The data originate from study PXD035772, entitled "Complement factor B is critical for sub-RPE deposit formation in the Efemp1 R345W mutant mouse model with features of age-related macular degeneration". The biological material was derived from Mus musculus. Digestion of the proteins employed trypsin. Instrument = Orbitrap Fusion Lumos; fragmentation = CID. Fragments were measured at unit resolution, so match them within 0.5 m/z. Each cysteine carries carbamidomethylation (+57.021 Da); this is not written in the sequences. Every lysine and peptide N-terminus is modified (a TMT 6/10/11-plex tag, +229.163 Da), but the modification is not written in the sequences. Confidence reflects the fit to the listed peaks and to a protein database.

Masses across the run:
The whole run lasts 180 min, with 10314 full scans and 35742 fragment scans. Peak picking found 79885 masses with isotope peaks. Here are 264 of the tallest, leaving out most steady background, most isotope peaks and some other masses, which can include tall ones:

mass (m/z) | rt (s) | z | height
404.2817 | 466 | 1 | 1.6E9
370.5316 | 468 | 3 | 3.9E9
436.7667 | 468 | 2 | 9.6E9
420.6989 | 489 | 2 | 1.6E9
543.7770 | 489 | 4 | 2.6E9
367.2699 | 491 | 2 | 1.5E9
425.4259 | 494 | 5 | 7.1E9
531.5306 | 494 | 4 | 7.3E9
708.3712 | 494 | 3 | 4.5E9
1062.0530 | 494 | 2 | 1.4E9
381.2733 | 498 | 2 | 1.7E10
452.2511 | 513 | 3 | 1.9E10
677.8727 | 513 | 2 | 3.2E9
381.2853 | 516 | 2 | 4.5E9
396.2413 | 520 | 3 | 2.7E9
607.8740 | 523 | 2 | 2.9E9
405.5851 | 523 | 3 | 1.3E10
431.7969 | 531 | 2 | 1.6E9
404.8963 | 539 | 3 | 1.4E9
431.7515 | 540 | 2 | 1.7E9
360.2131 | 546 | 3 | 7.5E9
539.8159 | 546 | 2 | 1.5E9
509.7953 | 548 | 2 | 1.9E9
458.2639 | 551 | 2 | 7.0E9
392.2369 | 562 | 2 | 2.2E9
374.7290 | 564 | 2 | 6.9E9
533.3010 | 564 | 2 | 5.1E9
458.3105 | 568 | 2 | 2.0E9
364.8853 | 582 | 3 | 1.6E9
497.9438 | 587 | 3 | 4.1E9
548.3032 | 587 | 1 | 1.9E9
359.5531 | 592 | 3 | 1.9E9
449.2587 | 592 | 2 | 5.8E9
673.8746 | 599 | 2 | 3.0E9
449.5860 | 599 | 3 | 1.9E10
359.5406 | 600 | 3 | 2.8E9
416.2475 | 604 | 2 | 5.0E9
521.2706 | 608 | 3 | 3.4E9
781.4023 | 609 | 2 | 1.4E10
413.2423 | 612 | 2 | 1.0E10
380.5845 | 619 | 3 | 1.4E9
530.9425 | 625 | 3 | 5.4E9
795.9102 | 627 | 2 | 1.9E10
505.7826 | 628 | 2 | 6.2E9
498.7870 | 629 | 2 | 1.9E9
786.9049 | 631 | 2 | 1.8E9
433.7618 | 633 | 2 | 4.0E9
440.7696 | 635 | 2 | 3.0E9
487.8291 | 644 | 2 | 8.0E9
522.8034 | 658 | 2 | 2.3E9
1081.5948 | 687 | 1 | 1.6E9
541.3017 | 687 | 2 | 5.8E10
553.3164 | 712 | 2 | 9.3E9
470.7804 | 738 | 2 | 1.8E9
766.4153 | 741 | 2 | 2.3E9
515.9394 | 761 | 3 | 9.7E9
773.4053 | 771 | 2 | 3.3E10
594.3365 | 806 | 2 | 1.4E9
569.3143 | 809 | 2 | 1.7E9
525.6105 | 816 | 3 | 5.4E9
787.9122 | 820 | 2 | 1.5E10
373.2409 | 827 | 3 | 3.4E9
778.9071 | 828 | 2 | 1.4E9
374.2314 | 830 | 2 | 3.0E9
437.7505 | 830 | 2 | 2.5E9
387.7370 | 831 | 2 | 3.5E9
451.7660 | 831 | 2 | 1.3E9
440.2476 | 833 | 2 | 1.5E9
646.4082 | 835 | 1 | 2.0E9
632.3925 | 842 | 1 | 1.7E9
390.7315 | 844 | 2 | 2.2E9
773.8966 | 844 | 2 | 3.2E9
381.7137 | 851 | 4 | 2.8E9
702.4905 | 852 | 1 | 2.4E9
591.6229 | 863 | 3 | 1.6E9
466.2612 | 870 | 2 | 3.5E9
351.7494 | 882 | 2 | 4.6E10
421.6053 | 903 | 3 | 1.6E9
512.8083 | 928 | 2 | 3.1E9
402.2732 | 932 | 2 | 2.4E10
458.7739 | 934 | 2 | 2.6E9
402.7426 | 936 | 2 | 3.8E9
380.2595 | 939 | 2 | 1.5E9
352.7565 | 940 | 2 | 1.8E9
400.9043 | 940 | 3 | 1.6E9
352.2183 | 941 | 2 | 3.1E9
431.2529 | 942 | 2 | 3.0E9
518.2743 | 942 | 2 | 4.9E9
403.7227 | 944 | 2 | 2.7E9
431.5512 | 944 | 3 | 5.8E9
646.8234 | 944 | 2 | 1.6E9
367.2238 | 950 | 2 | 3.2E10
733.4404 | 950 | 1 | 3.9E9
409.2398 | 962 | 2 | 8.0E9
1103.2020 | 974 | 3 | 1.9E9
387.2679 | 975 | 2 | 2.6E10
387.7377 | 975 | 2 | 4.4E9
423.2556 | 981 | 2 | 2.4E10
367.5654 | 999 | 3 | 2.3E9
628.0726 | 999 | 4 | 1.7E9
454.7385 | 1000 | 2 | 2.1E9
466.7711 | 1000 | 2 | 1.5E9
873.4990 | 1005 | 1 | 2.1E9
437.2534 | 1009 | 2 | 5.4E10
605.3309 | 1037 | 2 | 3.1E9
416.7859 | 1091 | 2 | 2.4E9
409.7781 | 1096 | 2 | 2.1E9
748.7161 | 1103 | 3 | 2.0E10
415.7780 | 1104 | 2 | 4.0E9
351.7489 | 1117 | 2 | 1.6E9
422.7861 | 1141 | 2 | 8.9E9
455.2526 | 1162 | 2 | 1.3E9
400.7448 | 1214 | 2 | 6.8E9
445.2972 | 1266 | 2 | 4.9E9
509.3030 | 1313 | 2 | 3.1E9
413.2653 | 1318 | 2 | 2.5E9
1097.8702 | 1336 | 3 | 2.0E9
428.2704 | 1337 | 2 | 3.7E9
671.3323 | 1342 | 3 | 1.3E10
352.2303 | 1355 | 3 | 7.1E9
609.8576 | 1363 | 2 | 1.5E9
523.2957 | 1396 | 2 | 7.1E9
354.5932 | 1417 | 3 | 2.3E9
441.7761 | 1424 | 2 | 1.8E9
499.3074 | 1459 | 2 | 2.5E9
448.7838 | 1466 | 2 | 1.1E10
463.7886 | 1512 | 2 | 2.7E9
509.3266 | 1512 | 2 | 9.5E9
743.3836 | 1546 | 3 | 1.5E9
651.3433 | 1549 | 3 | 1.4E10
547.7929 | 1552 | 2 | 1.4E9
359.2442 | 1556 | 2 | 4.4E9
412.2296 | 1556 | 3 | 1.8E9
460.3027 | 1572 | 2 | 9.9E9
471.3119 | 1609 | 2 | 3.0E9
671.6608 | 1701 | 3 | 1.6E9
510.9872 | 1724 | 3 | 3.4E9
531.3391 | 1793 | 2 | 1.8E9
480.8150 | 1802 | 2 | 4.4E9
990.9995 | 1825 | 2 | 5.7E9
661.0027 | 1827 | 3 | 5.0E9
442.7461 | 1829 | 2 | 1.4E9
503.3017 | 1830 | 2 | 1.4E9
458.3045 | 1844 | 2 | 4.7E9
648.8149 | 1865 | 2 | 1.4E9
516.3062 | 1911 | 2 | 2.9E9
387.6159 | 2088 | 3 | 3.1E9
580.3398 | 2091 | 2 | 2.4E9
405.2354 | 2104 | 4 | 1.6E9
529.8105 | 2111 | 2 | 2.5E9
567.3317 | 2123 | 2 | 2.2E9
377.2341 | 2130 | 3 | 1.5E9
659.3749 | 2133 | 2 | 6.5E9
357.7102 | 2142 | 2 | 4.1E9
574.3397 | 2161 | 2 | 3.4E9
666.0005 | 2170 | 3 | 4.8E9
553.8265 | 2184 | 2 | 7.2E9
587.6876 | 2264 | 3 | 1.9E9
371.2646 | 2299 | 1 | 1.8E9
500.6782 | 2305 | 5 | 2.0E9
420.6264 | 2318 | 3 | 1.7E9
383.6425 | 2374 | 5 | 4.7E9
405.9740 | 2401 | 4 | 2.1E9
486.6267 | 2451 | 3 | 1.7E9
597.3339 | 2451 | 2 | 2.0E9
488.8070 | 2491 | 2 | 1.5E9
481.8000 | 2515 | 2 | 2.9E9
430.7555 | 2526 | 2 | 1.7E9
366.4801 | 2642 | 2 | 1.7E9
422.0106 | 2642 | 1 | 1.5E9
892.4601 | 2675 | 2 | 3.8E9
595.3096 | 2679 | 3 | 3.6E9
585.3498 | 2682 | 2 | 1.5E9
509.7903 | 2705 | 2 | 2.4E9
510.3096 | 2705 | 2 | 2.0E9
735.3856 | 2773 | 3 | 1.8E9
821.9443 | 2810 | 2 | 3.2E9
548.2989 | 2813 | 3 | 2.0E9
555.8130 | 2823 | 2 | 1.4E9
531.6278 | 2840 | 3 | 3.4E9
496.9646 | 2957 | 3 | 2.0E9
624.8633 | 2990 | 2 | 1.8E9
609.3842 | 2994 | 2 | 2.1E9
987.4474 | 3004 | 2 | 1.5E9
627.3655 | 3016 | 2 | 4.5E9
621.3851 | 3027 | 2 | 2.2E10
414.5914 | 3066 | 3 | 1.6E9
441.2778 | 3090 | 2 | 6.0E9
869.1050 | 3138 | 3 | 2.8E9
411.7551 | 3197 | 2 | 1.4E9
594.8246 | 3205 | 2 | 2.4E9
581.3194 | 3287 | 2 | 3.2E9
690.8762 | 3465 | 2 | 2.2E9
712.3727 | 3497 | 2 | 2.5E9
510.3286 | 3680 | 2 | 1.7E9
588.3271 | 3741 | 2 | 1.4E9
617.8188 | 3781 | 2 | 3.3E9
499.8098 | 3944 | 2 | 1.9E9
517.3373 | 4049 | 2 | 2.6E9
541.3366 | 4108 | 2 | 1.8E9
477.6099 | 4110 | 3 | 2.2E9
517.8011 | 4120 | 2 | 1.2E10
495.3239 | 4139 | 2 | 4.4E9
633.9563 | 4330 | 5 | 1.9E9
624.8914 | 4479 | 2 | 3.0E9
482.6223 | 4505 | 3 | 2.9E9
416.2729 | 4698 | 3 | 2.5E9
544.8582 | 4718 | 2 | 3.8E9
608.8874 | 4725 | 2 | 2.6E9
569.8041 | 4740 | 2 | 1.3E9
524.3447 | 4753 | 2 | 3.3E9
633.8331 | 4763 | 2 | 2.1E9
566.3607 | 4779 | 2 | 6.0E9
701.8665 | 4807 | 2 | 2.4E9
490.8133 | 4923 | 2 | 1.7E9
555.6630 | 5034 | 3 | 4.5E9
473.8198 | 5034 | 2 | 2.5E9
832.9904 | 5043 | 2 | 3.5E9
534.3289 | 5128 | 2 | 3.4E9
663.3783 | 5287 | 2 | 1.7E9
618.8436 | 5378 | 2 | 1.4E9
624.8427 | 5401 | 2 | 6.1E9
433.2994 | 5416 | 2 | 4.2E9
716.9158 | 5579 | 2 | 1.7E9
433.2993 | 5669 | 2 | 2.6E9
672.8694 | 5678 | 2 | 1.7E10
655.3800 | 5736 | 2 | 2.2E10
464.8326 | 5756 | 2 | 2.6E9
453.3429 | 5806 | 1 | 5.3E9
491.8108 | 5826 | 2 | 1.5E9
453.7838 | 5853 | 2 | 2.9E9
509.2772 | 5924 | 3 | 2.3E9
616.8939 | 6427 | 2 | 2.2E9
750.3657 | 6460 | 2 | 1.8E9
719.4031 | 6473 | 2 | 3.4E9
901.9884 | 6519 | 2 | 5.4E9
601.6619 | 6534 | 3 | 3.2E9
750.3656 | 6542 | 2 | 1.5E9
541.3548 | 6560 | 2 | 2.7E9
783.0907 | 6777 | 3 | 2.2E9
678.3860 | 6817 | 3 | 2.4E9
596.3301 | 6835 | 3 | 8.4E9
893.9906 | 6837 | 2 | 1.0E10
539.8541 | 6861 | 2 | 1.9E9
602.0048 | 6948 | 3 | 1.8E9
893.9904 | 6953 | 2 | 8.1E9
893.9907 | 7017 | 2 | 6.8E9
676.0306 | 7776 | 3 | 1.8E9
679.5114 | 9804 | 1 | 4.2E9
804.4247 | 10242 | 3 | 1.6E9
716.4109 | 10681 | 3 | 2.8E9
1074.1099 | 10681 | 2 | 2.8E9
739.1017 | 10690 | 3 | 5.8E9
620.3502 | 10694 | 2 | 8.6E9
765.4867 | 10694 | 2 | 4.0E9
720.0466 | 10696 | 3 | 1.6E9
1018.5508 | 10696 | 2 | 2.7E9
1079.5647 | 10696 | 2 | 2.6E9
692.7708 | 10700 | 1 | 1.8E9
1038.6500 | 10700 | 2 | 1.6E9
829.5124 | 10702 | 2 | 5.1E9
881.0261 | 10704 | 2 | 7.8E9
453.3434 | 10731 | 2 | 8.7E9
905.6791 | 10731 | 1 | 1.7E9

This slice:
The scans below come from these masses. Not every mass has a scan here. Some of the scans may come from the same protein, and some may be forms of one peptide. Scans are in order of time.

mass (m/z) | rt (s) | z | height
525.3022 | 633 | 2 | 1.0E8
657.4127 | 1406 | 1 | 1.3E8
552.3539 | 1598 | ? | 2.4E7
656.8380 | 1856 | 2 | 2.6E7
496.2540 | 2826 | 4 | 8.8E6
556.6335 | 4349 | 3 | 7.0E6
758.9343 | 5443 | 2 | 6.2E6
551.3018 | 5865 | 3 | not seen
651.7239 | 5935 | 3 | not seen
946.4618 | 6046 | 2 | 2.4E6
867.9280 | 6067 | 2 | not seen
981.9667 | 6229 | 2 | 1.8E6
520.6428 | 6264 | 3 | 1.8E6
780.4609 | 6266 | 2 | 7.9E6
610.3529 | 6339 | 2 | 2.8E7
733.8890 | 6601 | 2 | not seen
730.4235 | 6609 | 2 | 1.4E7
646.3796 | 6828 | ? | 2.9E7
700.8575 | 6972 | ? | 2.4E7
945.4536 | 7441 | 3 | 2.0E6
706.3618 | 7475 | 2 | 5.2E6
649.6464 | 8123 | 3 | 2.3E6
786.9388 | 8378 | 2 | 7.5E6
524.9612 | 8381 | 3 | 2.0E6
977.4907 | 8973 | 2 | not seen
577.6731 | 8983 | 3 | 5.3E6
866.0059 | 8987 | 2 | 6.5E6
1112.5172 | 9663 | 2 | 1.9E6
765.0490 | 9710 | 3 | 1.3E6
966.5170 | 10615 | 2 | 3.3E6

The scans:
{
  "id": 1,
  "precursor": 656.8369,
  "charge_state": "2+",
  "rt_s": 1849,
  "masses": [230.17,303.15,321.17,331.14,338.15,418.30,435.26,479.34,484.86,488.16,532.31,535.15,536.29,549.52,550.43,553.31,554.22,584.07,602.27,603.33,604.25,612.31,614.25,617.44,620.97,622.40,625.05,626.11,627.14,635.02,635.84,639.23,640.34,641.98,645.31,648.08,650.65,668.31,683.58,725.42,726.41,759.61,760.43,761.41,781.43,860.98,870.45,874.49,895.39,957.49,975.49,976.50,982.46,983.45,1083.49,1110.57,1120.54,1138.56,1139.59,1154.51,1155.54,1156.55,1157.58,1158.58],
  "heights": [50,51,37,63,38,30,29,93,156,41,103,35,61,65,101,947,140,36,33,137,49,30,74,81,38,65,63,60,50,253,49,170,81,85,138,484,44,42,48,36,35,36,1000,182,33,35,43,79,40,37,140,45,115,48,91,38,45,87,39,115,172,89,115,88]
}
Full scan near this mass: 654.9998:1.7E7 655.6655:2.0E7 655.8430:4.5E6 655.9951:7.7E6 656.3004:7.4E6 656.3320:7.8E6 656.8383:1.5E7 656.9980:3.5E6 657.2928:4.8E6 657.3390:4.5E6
Assigned peaks: 338.15 y2 +YR | 553.31 y4 +NT | 668.31 y5 +D | 781.43 y6 +I | 895.39 y7 +N | 982.46 y8 +S | 331.14 b1 +T | 418.30 b2 +S | 532.31 b3 +N | 645.31 b4 +I | 760.43 b5 +D | 874.49 b6 +N | 975.49 b7 +T | 1138.56 b8 +Y | 321.17 y2-NH3 | 536.29 y4-NH3 | 957.49 b7-H2O | 1120.54 b8-H2O | 303.15 a1 | 1110.57 a8 | 648.08 p-H2O^2 | 554.22 y4 13C | 761.41 b5 13C | 976.50 b7 13C | 983.45 y8 13C | 1139.59 b8 13C
Candidate: TSNIDNTYR
Posterior probability: 0.99
Source protein: tRNA (guanine(37)-N(1))-methyltransferase (Trmt5, Q9D0C4)

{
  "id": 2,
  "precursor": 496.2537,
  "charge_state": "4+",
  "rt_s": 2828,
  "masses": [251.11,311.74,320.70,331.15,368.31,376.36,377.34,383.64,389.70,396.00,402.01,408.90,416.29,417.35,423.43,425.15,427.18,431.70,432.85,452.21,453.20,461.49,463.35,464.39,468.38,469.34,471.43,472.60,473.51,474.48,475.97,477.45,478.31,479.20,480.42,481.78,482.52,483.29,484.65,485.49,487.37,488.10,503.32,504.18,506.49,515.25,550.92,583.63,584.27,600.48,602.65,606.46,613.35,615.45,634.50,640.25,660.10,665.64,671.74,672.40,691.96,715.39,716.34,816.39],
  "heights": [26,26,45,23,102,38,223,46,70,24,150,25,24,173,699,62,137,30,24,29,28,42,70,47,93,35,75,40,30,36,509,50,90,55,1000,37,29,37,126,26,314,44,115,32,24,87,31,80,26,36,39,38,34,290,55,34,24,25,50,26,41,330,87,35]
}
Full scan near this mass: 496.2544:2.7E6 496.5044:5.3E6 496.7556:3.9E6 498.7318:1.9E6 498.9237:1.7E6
Assigned peaks: 416.29 y3 +QLR | 503.32 y4 +S | 377.34 y6^2 +LH | 515.25 y8^2 +M[+15.9949]E | 423.43 y10^3 +TH | 487.37 b2 +EQ | 600.48 b3 +L | 715.39 b4 +D | 816.39 b5 +T | 615.45 b8^2 +HM[+15.9949]E | 504.18 y4 13C | 716.34 b4 13C
Candidate: EQLDTHM[+15.9949]ELHSQLR
Posterior probability: 0.99
Source protein: Microtubule-actin cross-linking factor 1, isoforms 1/2/3/4 (Macf1, Q9QXZ0)

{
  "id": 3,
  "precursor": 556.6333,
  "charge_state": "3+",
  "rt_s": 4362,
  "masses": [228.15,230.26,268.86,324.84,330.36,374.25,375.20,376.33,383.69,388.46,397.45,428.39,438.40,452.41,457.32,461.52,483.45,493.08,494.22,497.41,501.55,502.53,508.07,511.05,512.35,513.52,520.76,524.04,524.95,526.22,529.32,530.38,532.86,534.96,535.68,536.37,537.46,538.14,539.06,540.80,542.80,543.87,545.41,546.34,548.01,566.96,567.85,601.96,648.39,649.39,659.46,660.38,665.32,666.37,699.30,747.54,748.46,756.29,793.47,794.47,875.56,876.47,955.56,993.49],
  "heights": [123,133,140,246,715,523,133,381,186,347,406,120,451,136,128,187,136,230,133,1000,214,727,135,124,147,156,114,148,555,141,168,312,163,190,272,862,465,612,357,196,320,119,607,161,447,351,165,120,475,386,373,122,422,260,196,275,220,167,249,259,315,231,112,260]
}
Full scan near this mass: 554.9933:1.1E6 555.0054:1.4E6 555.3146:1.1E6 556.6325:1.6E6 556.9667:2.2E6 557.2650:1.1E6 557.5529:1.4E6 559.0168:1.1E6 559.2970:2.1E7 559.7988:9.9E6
Assigned peaks: 376.33 y1 +K | 536.37 y2 +C | 268.86 y2^2 | 665.32 y3 +E | 793.47 y4 +Q | 397.45 y4^2 | 461.52 y5^2 +Q | 511.05 y6^2 +V | 648.39 b4 | 747.54 b5 +V | 374.25 b5^2 | 875.56 b6 +Q | 438.40 b6^2 | 502.53 b7^2 +Q | 566.96 b8^2 +E
Candidate: SLAM[+15.9949]VQQECK
Posterior probability: 0.99
Source protein: Afamin (Afm, O89020)

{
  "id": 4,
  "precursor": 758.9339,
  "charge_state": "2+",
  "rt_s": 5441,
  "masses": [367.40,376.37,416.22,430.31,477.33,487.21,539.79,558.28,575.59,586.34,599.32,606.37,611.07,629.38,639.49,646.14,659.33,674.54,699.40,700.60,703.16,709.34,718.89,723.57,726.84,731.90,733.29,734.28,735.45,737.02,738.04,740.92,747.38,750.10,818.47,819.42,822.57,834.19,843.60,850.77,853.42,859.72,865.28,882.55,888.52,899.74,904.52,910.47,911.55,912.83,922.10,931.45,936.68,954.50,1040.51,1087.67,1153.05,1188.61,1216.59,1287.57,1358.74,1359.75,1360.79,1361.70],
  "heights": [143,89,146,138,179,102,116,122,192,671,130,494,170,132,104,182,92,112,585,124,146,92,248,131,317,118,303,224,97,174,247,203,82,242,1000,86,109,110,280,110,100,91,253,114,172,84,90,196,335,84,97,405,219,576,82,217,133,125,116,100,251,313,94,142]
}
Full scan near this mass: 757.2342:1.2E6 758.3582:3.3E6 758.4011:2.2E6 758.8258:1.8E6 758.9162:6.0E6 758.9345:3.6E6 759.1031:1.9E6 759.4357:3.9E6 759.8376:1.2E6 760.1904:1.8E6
Assigned peaks: 376.37 y1 +K | 477.33 y2 +T | 606.37 y3 +E | 818.47 y5 +PD | 931.45 y6 +I | 1087.67 y8 +GV | 1216.59 y9 +E | 430.31 b2 +AE | 487.21 b3 +G | 586.34 b4 +V | 699.40 b5 +I | 911.55 b7 +PD | 1040.51 b8 +E | 558.28 a4 | 750.10 p-H2O^2 | 700.60 b5 13C | 819.42 y5 13C
Candidate: AEGVIPDETK
Posterior probability: 0.99
Source protein: Serine and arginine-rich splicing factor 11 (Srsf11, E9Q6E5)

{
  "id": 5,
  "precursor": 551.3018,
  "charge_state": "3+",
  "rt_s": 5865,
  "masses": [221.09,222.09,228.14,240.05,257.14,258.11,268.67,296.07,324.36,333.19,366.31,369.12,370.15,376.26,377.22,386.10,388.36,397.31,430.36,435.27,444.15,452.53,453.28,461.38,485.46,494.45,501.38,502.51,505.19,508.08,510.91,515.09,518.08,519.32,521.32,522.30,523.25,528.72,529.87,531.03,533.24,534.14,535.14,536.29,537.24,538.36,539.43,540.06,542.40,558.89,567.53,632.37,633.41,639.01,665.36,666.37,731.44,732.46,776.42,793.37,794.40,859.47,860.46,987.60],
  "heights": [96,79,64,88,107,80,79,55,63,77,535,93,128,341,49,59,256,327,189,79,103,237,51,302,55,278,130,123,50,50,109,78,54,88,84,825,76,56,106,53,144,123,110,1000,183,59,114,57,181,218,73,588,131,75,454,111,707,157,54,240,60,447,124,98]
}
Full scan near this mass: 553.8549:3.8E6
Relative to scan 3, the neutral mass is about 15.99 Da lighter. The peaks in common include scan 3's y1, y2, y2^2, y3, y4, y4^2, y5^2 and y6^2. Moved by the same mass, divided by the ion's charge: scan 3's b4 to 632.37, b5 to 731.44, b5^2 to 366.31, b6 to 859.47, b7^2 to 494.45.
Assigned peaks: 376.26 y1 +K | 536.29 y2 +C | 268.67 y2^2 | 665.36 y3 +E | 333.19 y3^2 | 793.37 y4 +Q | 397.31 y4^2 | 461.38 y5^2 +Q | 510.91 y6^2 +V | 501.38 b3 +SLA | 632.37 b4 +M | 731.44 b5 +V | 366.31 b5^2 | 859.47 b6 +Q | 987.60 b7 +Q | 494.45 b7^2 | 558.89 b8^2 +E | 639.01 b9^2 +C | 519.32 y2-NH3 | 776.42 y4-NH3 | 485.46 b7-H2O^2 | 430.36 b2 or b6^2 | 377.22 y1 13C | 537.24 y2 13C | 633.41 b4 13C | 666.37 y3 13C | 732.46 b5 13C | 794.40 y4 13C | 860.46 b6 13C
Candidate: SLAMVQQECK
Posterior probability: 0.99
Source protein: Afamin (Afm, O89020)

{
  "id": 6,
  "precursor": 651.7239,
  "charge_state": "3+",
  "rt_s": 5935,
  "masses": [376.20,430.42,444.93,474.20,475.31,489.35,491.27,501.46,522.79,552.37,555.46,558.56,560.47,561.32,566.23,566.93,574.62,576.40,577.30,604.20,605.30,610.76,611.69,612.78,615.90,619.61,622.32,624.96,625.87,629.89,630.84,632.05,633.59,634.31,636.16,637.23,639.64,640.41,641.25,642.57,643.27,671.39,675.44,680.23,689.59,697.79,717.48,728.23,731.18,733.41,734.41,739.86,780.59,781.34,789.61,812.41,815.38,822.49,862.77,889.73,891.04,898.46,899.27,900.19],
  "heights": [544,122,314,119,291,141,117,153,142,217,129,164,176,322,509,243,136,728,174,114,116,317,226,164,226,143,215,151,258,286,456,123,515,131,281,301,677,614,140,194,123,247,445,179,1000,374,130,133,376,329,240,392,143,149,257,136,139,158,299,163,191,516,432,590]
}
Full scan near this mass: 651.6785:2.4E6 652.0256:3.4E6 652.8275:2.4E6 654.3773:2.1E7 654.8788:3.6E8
Assigned peaks: 376.20 y1 +K | 475.31 y2 +V | 576.40 y3 +T | 675.44 y4 +V | 822.49 y5 +F | 633.59 y9^2 | 444.93 b4^2 | 566.23 b6^2 +NE | 639.64 b7^2 +F | 689.59 b8^2 +V | 739.86 b9^2 +T | 789.61 b10^2 +V | 671.39 b2-NH3 | 577.30 y3 13C
Candidate: TKAENEFVTVK
Posterior probability: 0.99
Source protein: Keratin, type II cytoskeletal 6B (Krt6b, Q9Z331) (or a close relative)

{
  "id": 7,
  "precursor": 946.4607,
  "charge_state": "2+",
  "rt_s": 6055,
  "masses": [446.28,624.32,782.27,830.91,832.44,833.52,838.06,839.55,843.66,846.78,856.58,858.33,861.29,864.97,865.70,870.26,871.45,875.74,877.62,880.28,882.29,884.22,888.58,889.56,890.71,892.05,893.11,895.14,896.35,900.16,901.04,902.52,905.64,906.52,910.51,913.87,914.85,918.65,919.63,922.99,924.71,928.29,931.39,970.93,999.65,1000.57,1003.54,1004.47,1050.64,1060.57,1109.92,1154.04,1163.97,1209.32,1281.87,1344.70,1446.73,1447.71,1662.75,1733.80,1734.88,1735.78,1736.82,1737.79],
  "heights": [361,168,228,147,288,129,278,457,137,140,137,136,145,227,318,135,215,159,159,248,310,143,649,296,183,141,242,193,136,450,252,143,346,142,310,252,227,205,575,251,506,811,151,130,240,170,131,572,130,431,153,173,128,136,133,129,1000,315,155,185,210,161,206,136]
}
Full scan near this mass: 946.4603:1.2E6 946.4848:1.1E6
Assigned peaks: 624.32 y3 +FTK | 888.58 y5 +YT | 1003.54 y6 +D | 1060.57 y7 +G | 1446.73 y10 +PCE | 446.28 b2 +SE | 832.44 b5 +PCE | 1004.47 b7 +GD | 871.45 b6-H2O | 833.52 b5 13C | 889.56 y5 13C | 1447.71 y10 13C
Candidate: SEPCEGDYTFTK
Posterior probability: 0.90
Source protein: Interferon-induced very large GTPase 1 (Gvin1, Q80SU7)

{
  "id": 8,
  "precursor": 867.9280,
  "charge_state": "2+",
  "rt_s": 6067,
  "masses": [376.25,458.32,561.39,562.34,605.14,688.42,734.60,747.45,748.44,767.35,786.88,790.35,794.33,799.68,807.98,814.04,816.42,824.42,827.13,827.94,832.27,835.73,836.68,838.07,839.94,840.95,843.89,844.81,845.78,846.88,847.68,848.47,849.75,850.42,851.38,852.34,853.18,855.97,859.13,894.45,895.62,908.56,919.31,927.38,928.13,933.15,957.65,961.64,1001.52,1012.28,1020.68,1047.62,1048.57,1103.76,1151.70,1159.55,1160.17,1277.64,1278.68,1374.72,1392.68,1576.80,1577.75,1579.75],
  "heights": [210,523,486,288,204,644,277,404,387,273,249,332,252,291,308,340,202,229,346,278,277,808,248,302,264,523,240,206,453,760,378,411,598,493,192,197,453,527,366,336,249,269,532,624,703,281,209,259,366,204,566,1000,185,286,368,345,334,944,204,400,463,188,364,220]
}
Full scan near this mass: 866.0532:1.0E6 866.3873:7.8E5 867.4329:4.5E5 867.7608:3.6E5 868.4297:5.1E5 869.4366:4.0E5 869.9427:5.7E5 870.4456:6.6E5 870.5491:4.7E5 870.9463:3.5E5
Assigned peaks: 688.42 y6 | 816.42 y7 +Q | 1001.52 y9 +NA | 1277.64 y11 +FE | 1392.68 y12 +D | 458.32 b2 +LD | 734.60 b4 +FE | 848.47 b5 +N | 1047.62 b7 +AQ | 1374.72 b10 +PTE | 859.13 p-H2O^2 | 1048.57 b7 13C | 1278.68 y11 13C
Candidate: LDFENAQPTEGER
Posterior probability: 0.99
Source protein: CYFIP-related Rac1 interactor A (Cyria, Q8BHZ0)

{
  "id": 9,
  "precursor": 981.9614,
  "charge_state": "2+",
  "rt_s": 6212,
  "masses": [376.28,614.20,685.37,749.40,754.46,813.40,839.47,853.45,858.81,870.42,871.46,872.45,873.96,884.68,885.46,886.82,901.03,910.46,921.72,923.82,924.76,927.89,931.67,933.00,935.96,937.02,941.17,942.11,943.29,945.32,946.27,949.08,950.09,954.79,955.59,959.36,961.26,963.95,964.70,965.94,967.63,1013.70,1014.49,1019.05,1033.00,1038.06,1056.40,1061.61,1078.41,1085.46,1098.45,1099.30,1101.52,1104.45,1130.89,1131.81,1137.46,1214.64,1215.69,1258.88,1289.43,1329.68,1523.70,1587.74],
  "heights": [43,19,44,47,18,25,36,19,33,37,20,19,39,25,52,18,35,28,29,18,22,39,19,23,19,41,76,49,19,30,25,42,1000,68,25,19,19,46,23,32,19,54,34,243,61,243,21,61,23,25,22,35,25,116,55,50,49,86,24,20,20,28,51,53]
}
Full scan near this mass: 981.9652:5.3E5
Assigned peaks: 376.28 y1 +K | 885.46 y5 | 1101.52 y7 +SE | 1214.64 y8 +L | 1329.68 y9 +D | 749.40 b4 | 1078.41 b7 +LSE | 1061.61 b7-NH3 | 1215.69 y8 13C
Candidate: EM[+15.9949]QDLSEFCSDK
Posterior probability: 0.80
Other possibilities: another sequence or form (0.20)
Source protein: PAT complex subunit CCDC47 (Ccdc47, Q9D024), if the peptide is right

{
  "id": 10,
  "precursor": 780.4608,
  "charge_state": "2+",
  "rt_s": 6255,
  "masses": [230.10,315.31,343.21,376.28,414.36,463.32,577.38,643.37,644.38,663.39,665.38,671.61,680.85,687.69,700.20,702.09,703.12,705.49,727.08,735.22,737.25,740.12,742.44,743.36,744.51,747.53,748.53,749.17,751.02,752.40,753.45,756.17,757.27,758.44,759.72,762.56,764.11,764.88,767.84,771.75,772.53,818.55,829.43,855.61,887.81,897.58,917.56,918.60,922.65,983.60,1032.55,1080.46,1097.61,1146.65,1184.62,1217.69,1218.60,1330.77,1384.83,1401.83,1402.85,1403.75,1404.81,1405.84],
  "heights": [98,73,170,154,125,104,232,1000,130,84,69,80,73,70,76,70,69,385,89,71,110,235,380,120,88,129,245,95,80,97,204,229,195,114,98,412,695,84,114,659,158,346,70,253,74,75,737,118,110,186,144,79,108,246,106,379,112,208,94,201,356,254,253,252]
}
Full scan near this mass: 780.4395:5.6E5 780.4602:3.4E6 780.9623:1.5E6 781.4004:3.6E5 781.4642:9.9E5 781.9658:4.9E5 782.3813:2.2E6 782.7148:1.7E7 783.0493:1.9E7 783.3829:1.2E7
Assigned peaks: 376.28 y1 +K | 463.32 y2 +S | 577.38 y3 +N | 705.49 y4 +Q | 818.55 y5 +I | 917.56 y6 +V | 1032.55 y7 +D | 1146.65 y8 +N | 1217.69 y9 +A | 343.21 b1 +L | 414.36 b2 +A | 643.37 b4 +ND | 742.44 b5 +V | 855.61 b6 +I | 983.60 b7 +Q | 1097.61 b8 +N | 1184.62 b9 +S | 1080.46 b8-NH3 | 315.31 a1 | 771.75 p-H2O^2 | 644.38 b4 13C | 743.36 b5 13C | 918.60 y6 13C | 1218.60 y9 13C
Candidate: LANDVIQNSK
Posterior probability: 0.99
Source protein: Regulation of nuclear pre-mRNA domain-containing protein 1A (Rprd1a, Q8VDS4) (or a close relative)

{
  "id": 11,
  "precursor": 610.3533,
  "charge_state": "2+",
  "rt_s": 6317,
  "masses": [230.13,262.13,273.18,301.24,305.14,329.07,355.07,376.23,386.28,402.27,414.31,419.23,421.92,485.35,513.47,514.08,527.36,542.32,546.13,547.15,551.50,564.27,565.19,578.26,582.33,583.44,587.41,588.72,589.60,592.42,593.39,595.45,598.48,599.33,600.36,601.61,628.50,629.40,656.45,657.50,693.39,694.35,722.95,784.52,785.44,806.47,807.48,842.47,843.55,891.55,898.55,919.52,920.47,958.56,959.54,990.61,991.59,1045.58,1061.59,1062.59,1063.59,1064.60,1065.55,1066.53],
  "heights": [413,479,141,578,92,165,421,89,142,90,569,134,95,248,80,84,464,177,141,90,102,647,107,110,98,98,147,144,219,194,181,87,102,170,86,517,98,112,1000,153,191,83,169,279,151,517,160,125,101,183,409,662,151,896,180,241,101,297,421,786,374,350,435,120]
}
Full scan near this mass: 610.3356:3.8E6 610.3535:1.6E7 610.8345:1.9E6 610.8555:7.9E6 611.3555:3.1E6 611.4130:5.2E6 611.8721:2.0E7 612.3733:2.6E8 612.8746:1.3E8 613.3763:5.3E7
Assigned peaks: 564.27 y4 | 693.39 y5 +E | 806.47 y6 +L | 919.52 y7 +I | 301.24 b1 +A | 414.31 b2 +I | 527.36 b3 +L | 656.45 b4 +E | 784.52 b5 +Q | 898.55 b6 +N | 1045.58 b7 +F | 305.14 y2-NH3 | 419.23 y3-NH3 | 273.18 a1 | 386.28 a2 | 601.61 p-H2O^2 | 565.19 y4 13C | 657.50 b4 13C | 694.35 y5 13C | 785.44 b5 13C | 807.48 y6 13C | 920.47 y7 13C
Candidate: AILEQNFR
Posterior probability: 0.99
Source protein: Tripartite motif-containing protein 29 (Trim29, Q8R2Q0)

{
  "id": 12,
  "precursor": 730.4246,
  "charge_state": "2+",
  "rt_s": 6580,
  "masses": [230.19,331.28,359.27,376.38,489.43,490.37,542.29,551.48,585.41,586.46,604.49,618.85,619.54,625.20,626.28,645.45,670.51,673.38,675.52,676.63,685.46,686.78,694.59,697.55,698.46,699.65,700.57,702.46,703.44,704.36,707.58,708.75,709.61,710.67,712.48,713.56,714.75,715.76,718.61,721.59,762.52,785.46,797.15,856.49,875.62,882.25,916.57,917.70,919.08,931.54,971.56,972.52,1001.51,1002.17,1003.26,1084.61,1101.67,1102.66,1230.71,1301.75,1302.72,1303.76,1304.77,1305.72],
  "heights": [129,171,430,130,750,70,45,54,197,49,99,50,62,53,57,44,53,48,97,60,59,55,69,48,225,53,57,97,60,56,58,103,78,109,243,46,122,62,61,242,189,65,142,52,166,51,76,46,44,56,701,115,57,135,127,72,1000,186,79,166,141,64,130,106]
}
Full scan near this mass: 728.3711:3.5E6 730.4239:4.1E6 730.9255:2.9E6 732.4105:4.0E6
Assigned peaks: 376.38 y1 +K | 489.43 y2 +L | 604.49 y3 +D | 675.52 y4 +A | 762.52 y5 +S | 875.62 y6 +I | 1101.67 y8 +PE | 551.48 y8^2 | 359.27 b1 +E | 585.41 b3 +PE | 698.46 b4 +I | 785.46 b5 +S | 856.49 b6 +A | 971.56 b7 +D | 1084.61 b8 +L | 331.28 a1 | 670.51 a4 | 721.59 p-H2O^2 | 490.37 y2 13C | 699.65 b4 13C | 972.52 b7 13C | 1102.66 y8 13C
Candidate: EPEISADLK
Posterior probability: 0.99
Source protein: Exocrine gland secreted peptide 18 (Esp18, A8R0V1)

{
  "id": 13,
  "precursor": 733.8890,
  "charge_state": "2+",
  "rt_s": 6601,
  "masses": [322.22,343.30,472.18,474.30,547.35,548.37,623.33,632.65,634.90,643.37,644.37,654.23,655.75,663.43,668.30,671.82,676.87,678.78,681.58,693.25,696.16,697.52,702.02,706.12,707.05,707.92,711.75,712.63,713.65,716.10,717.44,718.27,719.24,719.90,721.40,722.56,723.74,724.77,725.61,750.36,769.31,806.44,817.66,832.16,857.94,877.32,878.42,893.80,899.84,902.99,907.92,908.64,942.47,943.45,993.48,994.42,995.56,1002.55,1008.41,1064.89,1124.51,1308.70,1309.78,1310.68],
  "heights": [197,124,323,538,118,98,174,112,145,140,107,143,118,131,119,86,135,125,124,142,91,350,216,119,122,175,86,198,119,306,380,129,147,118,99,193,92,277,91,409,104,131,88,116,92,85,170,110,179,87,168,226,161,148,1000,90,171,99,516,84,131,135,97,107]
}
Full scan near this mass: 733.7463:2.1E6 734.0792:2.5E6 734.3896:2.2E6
Assigned peaks: 474.30 y4 | 717.44 y6 +QD | 995.56 y8 +YD | 1124.51 y9 +E | 343.30 b1 +L | 472.18 b2 +E | 750.36 b4 +YD | 878.42 b5 +Q | 993.48 b6 +D | 724.77 p-H2O^2 | 718.27 y6 13C | 994.42 b6 13C
Candidate: LEYDQDLSVR
Posterior probability: 0.99
Source protein: Sorting nexin-5 (Snx5, Q9D8U8)

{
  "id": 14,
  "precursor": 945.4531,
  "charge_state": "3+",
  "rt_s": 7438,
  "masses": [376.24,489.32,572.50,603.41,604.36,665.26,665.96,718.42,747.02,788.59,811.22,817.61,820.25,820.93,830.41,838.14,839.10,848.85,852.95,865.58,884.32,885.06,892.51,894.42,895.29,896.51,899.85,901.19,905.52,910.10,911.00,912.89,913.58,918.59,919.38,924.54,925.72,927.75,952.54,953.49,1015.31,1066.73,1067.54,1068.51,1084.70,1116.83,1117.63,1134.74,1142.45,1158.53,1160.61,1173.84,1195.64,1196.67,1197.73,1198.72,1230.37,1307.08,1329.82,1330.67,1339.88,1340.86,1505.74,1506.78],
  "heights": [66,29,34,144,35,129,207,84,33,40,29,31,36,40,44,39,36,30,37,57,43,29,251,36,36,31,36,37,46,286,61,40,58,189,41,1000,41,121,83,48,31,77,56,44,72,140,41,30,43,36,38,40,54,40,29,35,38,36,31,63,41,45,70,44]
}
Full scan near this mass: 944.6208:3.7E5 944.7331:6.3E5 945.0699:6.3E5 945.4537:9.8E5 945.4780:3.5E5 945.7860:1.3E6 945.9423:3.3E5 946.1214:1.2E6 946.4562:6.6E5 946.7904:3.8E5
Assigned peaks: 376.24 y1 +K | 489.32 y2 +I | 603.41 y3 +N | 718.42 y4 +D | 865.58 y5 +F | 952.54 y6 +S | 1195.64 y9 +GAD | 1505.74 y11 +YM[+15.9949] | 910.10 y14^2 +QAD | 1160.61 y18^2 | 830.41 b4 | 665.26 b9^2 | 747.02 b10^2 +Y | 848.85 b12^2 +M[+15.9949]G | 884.32 b13^2 +A | 1116.83 b17^2 | 604.36 y3 13C | 953.49 y6 13C | 1506.78 y11 13C
Candidate: ERWEQGQADYM[+15.9949]GADSFDNIK
Posterior probability: 0.99
Source protein: Glycogenin-1 (Gyg1, Q9R062)

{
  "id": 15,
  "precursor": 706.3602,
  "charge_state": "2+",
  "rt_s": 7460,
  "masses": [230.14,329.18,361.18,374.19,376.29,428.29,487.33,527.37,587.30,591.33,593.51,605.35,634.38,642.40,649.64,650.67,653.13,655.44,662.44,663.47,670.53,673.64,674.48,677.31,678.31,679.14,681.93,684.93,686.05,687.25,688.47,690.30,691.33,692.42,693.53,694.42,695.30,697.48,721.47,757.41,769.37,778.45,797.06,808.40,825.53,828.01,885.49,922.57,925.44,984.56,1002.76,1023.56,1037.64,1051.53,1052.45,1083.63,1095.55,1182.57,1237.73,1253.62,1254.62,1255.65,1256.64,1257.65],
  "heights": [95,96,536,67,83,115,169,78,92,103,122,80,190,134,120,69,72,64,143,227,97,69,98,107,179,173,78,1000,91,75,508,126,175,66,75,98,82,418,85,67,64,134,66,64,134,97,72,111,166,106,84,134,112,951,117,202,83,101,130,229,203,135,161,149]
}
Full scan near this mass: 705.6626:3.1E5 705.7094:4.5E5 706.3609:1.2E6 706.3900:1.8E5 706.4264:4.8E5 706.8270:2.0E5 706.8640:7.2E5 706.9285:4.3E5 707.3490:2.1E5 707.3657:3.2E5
Assigned peaks: 361.18 y2 +WR | 691.33 y5 +SNE | 778.45 y6 +S | 925.44 y7 +F | 1095.55 y9 +GL | 374.19 b2 +SG | 487.33 b3 +L | 634.38 b4 +F | 721.47 b5 +S | 808.40 b6 +S | 922.57 b7 +N | 1051.53 b8 +E | 1237.73 b9 +W | 587.30 y4-NH3 | 693.53 a5 | 1023.56 a8 | 697.48 p-H2O^2 | 692.42 y5 13C | 1052.45 b8 13C
Candidate: SGLFSSNEWR
Posterior probability: 0.99
Source protein: Tripartite motif-containing protein 29 (Trim29, Q8R2Q0)

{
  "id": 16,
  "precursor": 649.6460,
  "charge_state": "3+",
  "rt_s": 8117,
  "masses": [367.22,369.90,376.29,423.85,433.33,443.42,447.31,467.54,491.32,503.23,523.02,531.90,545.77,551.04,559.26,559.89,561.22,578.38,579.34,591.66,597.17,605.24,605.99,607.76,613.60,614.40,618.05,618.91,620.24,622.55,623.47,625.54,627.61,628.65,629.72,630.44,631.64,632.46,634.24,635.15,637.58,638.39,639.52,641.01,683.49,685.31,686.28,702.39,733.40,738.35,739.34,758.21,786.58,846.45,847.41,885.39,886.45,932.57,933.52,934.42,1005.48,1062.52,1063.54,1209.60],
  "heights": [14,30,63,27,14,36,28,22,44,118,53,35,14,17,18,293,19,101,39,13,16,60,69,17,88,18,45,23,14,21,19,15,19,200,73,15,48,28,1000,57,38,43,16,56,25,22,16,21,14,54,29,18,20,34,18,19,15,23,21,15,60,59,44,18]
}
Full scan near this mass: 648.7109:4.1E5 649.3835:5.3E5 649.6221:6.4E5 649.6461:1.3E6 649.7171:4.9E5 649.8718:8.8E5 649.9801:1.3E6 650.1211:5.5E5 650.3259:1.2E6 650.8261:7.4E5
Assigned peaks: 376.29 y1 +K | 491.32 y2 +D | 578.38 y3 +S | 738.35 y4 +C | 369.90 y4^2 | 443.42 y5^2 +F | 846.45 b5 | 1062.52 b7 +SE | 531.90 b7^2 | 1209.60 b8 +F | 685.31 b9^2 +C | 579.34 y3 13C | 739.34 y4 13C | 847.41 b5 13C | 1063.54 b7 13C
Candidate: EMQDLSEFCSDK
Posterior probability: 0.99
Source protein: PAT complex subunit CCDC47 (Ccdc47, Q9D024)

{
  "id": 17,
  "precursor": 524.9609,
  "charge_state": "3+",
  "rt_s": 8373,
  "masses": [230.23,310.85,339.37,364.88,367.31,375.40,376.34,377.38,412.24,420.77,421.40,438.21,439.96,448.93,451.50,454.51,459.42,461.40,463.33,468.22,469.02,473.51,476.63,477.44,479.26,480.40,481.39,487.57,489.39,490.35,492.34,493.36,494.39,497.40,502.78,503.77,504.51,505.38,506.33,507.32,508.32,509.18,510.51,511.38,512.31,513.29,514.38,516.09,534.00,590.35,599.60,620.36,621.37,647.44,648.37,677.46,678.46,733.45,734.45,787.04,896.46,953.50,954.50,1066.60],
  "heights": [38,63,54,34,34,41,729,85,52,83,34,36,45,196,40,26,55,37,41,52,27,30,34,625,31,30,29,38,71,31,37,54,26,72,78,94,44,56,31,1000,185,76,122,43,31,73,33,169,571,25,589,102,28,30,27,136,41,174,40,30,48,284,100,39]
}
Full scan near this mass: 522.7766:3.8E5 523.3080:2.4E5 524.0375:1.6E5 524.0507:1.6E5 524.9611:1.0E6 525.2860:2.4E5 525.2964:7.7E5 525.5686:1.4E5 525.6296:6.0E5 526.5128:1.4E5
Assigned peaks: 376.34 y1 +K | 507.32 y2 +M | 677.46 y4 +GL | 420.77 y5^2 +Y | 733.45 b5 | 367.31 b5^2 | 896.46 b6 +Y | 448.93 b6^2 | 1066.60 b8 +GL | 534.00 b8^2 | 599.60 b9^2 +M | 463.33 a3 | 477.44 y6^2 or b7^2 | 620.36 b4 or y3 | 953.50 b7 or y6 | 377.38 y1 13C | 508.32 y2 13C | 678.46 y4 13C | 734.45 b5 13C
Candidate: SSSEIYGLMK
Posterior probability: 0.99
Source protein: Glycerol kinase (Gk, Q64516)

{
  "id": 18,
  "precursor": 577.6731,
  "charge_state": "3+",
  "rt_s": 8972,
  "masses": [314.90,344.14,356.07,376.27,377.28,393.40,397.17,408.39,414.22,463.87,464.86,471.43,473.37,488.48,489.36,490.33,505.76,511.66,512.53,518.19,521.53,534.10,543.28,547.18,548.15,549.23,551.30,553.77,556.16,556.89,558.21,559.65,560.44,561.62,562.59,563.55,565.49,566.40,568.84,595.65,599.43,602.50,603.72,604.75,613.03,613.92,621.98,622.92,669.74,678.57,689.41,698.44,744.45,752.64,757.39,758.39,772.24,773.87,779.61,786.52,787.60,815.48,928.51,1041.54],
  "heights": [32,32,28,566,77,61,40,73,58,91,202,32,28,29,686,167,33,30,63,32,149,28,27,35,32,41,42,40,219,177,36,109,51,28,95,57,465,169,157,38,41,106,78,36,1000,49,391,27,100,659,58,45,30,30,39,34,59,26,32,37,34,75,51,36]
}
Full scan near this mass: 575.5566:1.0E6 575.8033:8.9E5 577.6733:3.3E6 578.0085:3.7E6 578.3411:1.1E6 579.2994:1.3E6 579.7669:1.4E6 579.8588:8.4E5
Assigned peaks: 376.27 y1 +K | 489.36 y2 +L | 602.50 y3 +L | 689.41 y4 +S | 344.14 b2 +GG | 518.19 b4 +SS | 744.45 b6 +PE | 815.48 b7 +A | 928.51 b8 +L | 464.86 b8^2 | 565.49 b10^2 +NS | 621.98 b11^2 +L | 678.57 b12^2 +L | 556.16 b10-H2O^2 | 613.03 b11-H2O^2 | 669.74 b12-H2O^2 | 377.28 y1 13C | 490.33 y2 13C
Candidate: GGSSPEALNSLLK
Posterior probability: 0.99
Source protein: Microtubule-actin cross-linking factor 1, isoforms 1/2/3/4 (Macf1, Q9QXZ0)

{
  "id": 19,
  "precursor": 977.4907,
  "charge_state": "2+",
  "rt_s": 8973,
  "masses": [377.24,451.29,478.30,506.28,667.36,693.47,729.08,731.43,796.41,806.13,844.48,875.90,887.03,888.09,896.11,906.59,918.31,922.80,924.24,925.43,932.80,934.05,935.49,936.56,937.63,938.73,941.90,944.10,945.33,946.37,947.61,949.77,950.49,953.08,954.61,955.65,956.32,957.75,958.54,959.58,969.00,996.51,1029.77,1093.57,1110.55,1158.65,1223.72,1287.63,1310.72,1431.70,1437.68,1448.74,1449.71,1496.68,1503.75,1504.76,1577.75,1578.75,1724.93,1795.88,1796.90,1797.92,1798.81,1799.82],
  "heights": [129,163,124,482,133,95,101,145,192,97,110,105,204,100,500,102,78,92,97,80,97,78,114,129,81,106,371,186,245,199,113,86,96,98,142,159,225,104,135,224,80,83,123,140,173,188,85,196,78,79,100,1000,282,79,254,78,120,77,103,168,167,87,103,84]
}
Assigned peaks: 451.29 y3 +IRY | 667.36 y5 +SE | 796.41 y6 +E | 925.43 y7 +E | 996.51 y8 +A | 1110.55 y9 +N | 1223.72 y10 +I | 1448.74 y12 +PQ | 1577.75 y13 +E | 377.24 b1 +F | 506.28 b2 +E | 731.43 b4 +PQ | 844.48 b5 +I | 958.54 b6 +N | 1158.65 b8 +AE | 1287.63 b9 +E | 1503.75 b11 +SE | 887.03 b13^2 +IR | 1431.70 y12-NH3 | 478.30 a2 | 1449.71 y12 13C | 1504.76 b11 13C | 1578.75 y13 13C
Candidate: FEPQINAEESEIRY
Posterior probability: 0.99
Source protein: Glycerol kinase (Gk, Q64516)

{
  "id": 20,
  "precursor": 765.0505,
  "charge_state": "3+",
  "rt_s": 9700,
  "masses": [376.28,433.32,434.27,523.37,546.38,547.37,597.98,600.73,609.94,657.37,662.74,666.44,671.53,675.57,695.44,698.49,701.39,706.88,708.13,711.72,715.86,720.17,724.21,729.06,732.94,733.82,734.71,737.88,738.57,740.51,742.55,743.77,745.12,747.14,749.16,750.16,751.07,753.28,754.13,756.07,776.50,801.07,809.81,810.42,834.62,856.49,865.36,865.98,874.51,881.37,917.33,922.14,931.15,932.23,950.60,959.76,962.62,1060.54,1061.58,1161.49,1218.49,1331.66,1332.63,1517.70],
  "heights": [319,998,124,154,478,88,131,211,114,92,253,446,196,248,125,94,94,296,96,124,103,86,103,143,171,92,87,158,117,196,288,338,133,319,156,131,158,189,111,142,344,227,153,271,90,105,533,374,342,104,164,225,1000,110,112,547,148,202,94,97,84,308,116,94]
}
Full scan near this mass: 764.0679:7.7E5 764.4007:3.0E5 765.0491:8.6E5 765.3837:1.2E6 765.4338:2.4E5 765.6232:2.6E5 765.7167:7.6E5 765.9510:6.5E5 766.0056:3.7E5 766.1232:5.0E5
Assigned peaks: 376.28 y1 +K | 433.32 y2 +G | 546.38 y3 +L | 675.57 y4 +E | 776.50 y5 +T | 962.62 y6 +W | 738.57 y11^2 | 1060.54 b7 | 1161.49 b8 +T | 1218.49 b9 +G | 609.94 b9^2 | 1331.66 b10 +L | 666.44 b10^2 | 1517.70 b11 +W | 809.81 b12^2 +T | 874.51 b13^2 +E | 931.15 b14^2 +L | 959.76 b15^2 +G | 600.73 b9-H2O^2 | 801.07 b12-H2O^2 | 865.36 b13-H2O^2 | 922.14 b14-H2O^2 | 950.60 b15-H2O^2 | 657.37 b10-H2O^2 or y4-H2O | 434.27 y2 13C | 547.37 y3 13C | 1061.58 b7 13C | 1332.63 b10 13C
Candidate: DNEDDNQTGLWTELGK
Posterior probability: 0.99
Source protein: Glomulin (Glmn, Q8BZM1)

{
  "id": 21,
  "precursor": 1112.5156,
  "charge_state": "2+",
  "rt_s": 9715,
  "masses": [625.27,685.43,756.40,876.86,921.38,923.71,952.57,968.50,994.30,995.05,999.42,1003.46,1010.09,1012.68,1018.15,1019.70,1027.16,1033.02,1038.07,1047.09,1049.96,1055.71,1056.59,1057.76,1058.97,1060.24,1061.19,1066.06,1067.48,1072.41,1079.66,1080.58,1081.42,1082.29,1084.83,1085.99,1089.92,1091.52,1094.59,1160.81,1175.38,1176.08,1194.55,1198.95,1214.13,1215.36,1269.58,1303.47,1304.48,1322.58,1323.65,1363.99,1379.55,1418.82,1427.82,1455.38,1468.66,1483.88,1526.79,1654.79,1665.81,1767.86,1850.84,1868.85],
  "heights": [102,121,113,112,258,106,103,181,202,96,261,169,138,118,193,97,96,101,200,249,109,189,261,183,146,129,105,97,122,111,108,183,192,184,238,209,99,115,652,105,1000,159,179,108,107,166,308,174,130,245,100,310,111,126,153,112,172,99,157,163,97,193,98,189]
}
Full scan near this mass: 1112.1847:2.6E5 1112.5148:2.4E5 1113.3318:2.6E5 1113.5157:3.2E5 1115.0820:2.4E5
Assigned peaks: 1418.82 y12 | 1665.81 y14 +SC | 921.38 b6 | 1081.42 b7 +C | 1194.55 b8 +L | 1322.58 b9 +Q | 1379.55 b10 +G | 1526.79 b11 +F | 1654.79 b12 +Q | 1767.86 b13 +L | 1868.85 b14 +T | 1047.09 b16^2 +HS | 1850.84 b14-H2O | 1323.65 b9 13C
Candidate: EAESCDCLQGFQLTHSL
Posterior probability: 0.99
Source protein: Tubulin beta-4A chain (Tubb4a, Q9D6F9) (or a close relative)

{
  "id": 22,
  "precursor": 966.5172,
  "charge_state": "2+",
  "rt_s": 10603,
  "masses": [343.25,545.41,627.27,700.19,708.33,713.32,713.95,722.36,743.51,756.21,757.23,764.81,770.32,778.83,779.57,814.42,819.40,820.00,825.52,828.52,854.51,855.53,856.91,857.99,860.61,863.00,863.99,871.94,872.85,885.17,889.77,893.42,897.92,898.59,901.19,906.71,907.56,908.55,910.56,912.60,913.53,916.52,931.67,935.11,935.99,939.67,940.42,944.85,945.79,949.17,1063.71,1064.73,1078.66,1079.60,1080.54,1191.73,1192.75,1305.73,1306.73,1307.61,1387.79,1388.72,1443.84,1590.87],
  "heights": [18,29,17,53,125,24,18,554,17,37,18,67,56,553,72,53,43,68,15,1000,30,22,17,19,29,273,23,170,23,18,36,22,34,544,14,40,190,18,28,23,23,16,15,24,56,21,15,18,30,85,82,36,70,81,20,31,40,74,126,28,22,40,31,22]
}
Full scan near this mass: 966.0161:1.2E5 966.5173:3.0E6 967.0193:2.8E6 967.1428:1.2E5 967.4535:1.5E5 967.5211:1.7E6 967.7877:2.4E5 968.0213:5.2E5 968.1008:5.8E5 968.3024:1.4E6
Assigned peaks: 854.51 y8 | 1387.79 y13 | 545.41 b3 +LTT | 743.51 b5 +PT | 906.71 b6 +Y | 1078.66 b8 +GD | 1191.73 b9 +L | 1305.73 b10 +N | 722.36 b11^2 +H | 778.83 b12^2 +L | 871.94 b14^2 +VS | 945.79 b7-H2O
Candidate: LTTPTYGDLNHLVSAT
Posterior probability: 0.99
Source protein: Tubulin beta-4A chain (Tubb4a, Q9D6F9) (or a close relative)

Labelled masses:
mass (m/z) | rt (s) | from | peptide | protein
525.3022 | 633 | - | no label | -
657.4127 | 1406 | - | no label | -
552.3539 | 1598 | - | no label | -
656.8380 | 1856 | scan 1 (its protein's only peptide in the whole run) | TSNIDNTYR | Trmt5 (rests on one peptide)
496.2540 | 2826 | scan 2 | EQLDTHM[+15.9949]ELHSQLR | Macf1
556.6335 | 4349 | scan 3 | SLAM[+15.9949]VQQECK | Afm
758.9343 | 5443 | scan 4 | AEGVIPDETK | Srsf11
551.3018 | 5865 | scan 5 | SLAMVQQECK | Afm
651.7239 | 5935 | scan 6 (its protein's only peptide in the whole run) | TKAENEFVTVK | Krt6b (or a close relative) (rests on one peptide)
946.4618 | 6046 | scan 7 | SEPCEGDYTFTK | Gvin1
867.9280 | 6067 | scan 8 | LDFENAQPTEGER | Cyria
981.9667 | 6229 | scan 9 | EM[+15.9949]QDLSEFCSDK (uncertain) | Ccdc47, if the peptide is right
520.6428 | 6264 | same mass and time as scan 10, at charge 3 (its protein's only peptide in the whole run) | LANDVIQNSK | Rprd1a (or a close relative) (rests on one peptide)
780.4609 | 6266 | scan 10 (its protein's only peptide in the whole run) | LANDVIQNSK | Rprd1a (or a close relative) (rests on one peptide)
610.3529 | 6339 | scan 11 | AILEQNFR | Trim29
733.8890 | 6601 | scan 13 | LEYDQDLSVR | Snx5
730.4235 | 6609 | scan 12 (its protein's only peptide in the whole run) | EPEISADLK | Esp18 (rests on one peptide)
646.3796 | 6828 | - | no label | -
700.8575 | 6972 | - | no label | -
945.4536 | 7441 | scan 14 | ERWEQGQADYM[+15.9949]GADSFDNIK | Gyg1
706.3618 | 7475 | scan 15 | SGLFSSNEWR | Trim29
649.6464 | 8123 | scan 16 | EMQDLSEFCSDK | Ccdc47
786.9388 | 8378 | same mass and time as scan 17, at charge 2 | SSSEIYGLMK | Gk
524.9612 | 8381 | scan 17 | SSSEIYGLMK | Gk
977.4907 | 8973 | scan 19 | FEPQINAEESEIRY | Gk
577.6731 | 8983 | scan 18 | GGSSPEALNSLLK | Macf1
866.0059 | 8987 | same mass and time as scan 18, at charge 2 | GGSSPEALNSLLK | Macf1
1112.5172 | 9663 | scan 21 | EAESCDCLQGFQLTHSL | Tubb4a (or a close relative)
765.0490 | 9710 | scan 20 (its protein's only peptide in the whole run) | DNEDDNQTGLWTELGK | Glmn (rests on one peptide)
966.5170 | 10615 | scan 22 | LTTPTYGDLNHLVSAT | Tubb4a (or a close relative)

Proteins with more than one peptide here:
- Scans 2 and 18: 2 peptides of Microtubule-actin cross-linking factor 1, isoforms 1/2/3/4 (Macf1, Q9QXZ0). These scans cover residues 3873-3885 and 6326-6339 of its 7354 residues.
- Scans 11 and 15: 2 peptides of Tripartite motif-containing protein 29 (Trim29, Q8R2Q0). These scans cover residues 67-76 and 308-315 of its 587 residues.
- Scans 17 and 19: 2 peptides of Glycerol kinase (Gk, Q64516). These scans cover residues 235-244 and 493-506 of its 559 residues.
- Scans 21 and 22: 2 peptides of Tubulin beta-4A chain (Tubb4a, Q9D6F9). These scans cover residues 123-139 and 217-232 of its 444 residues. Each could also come from a close relative.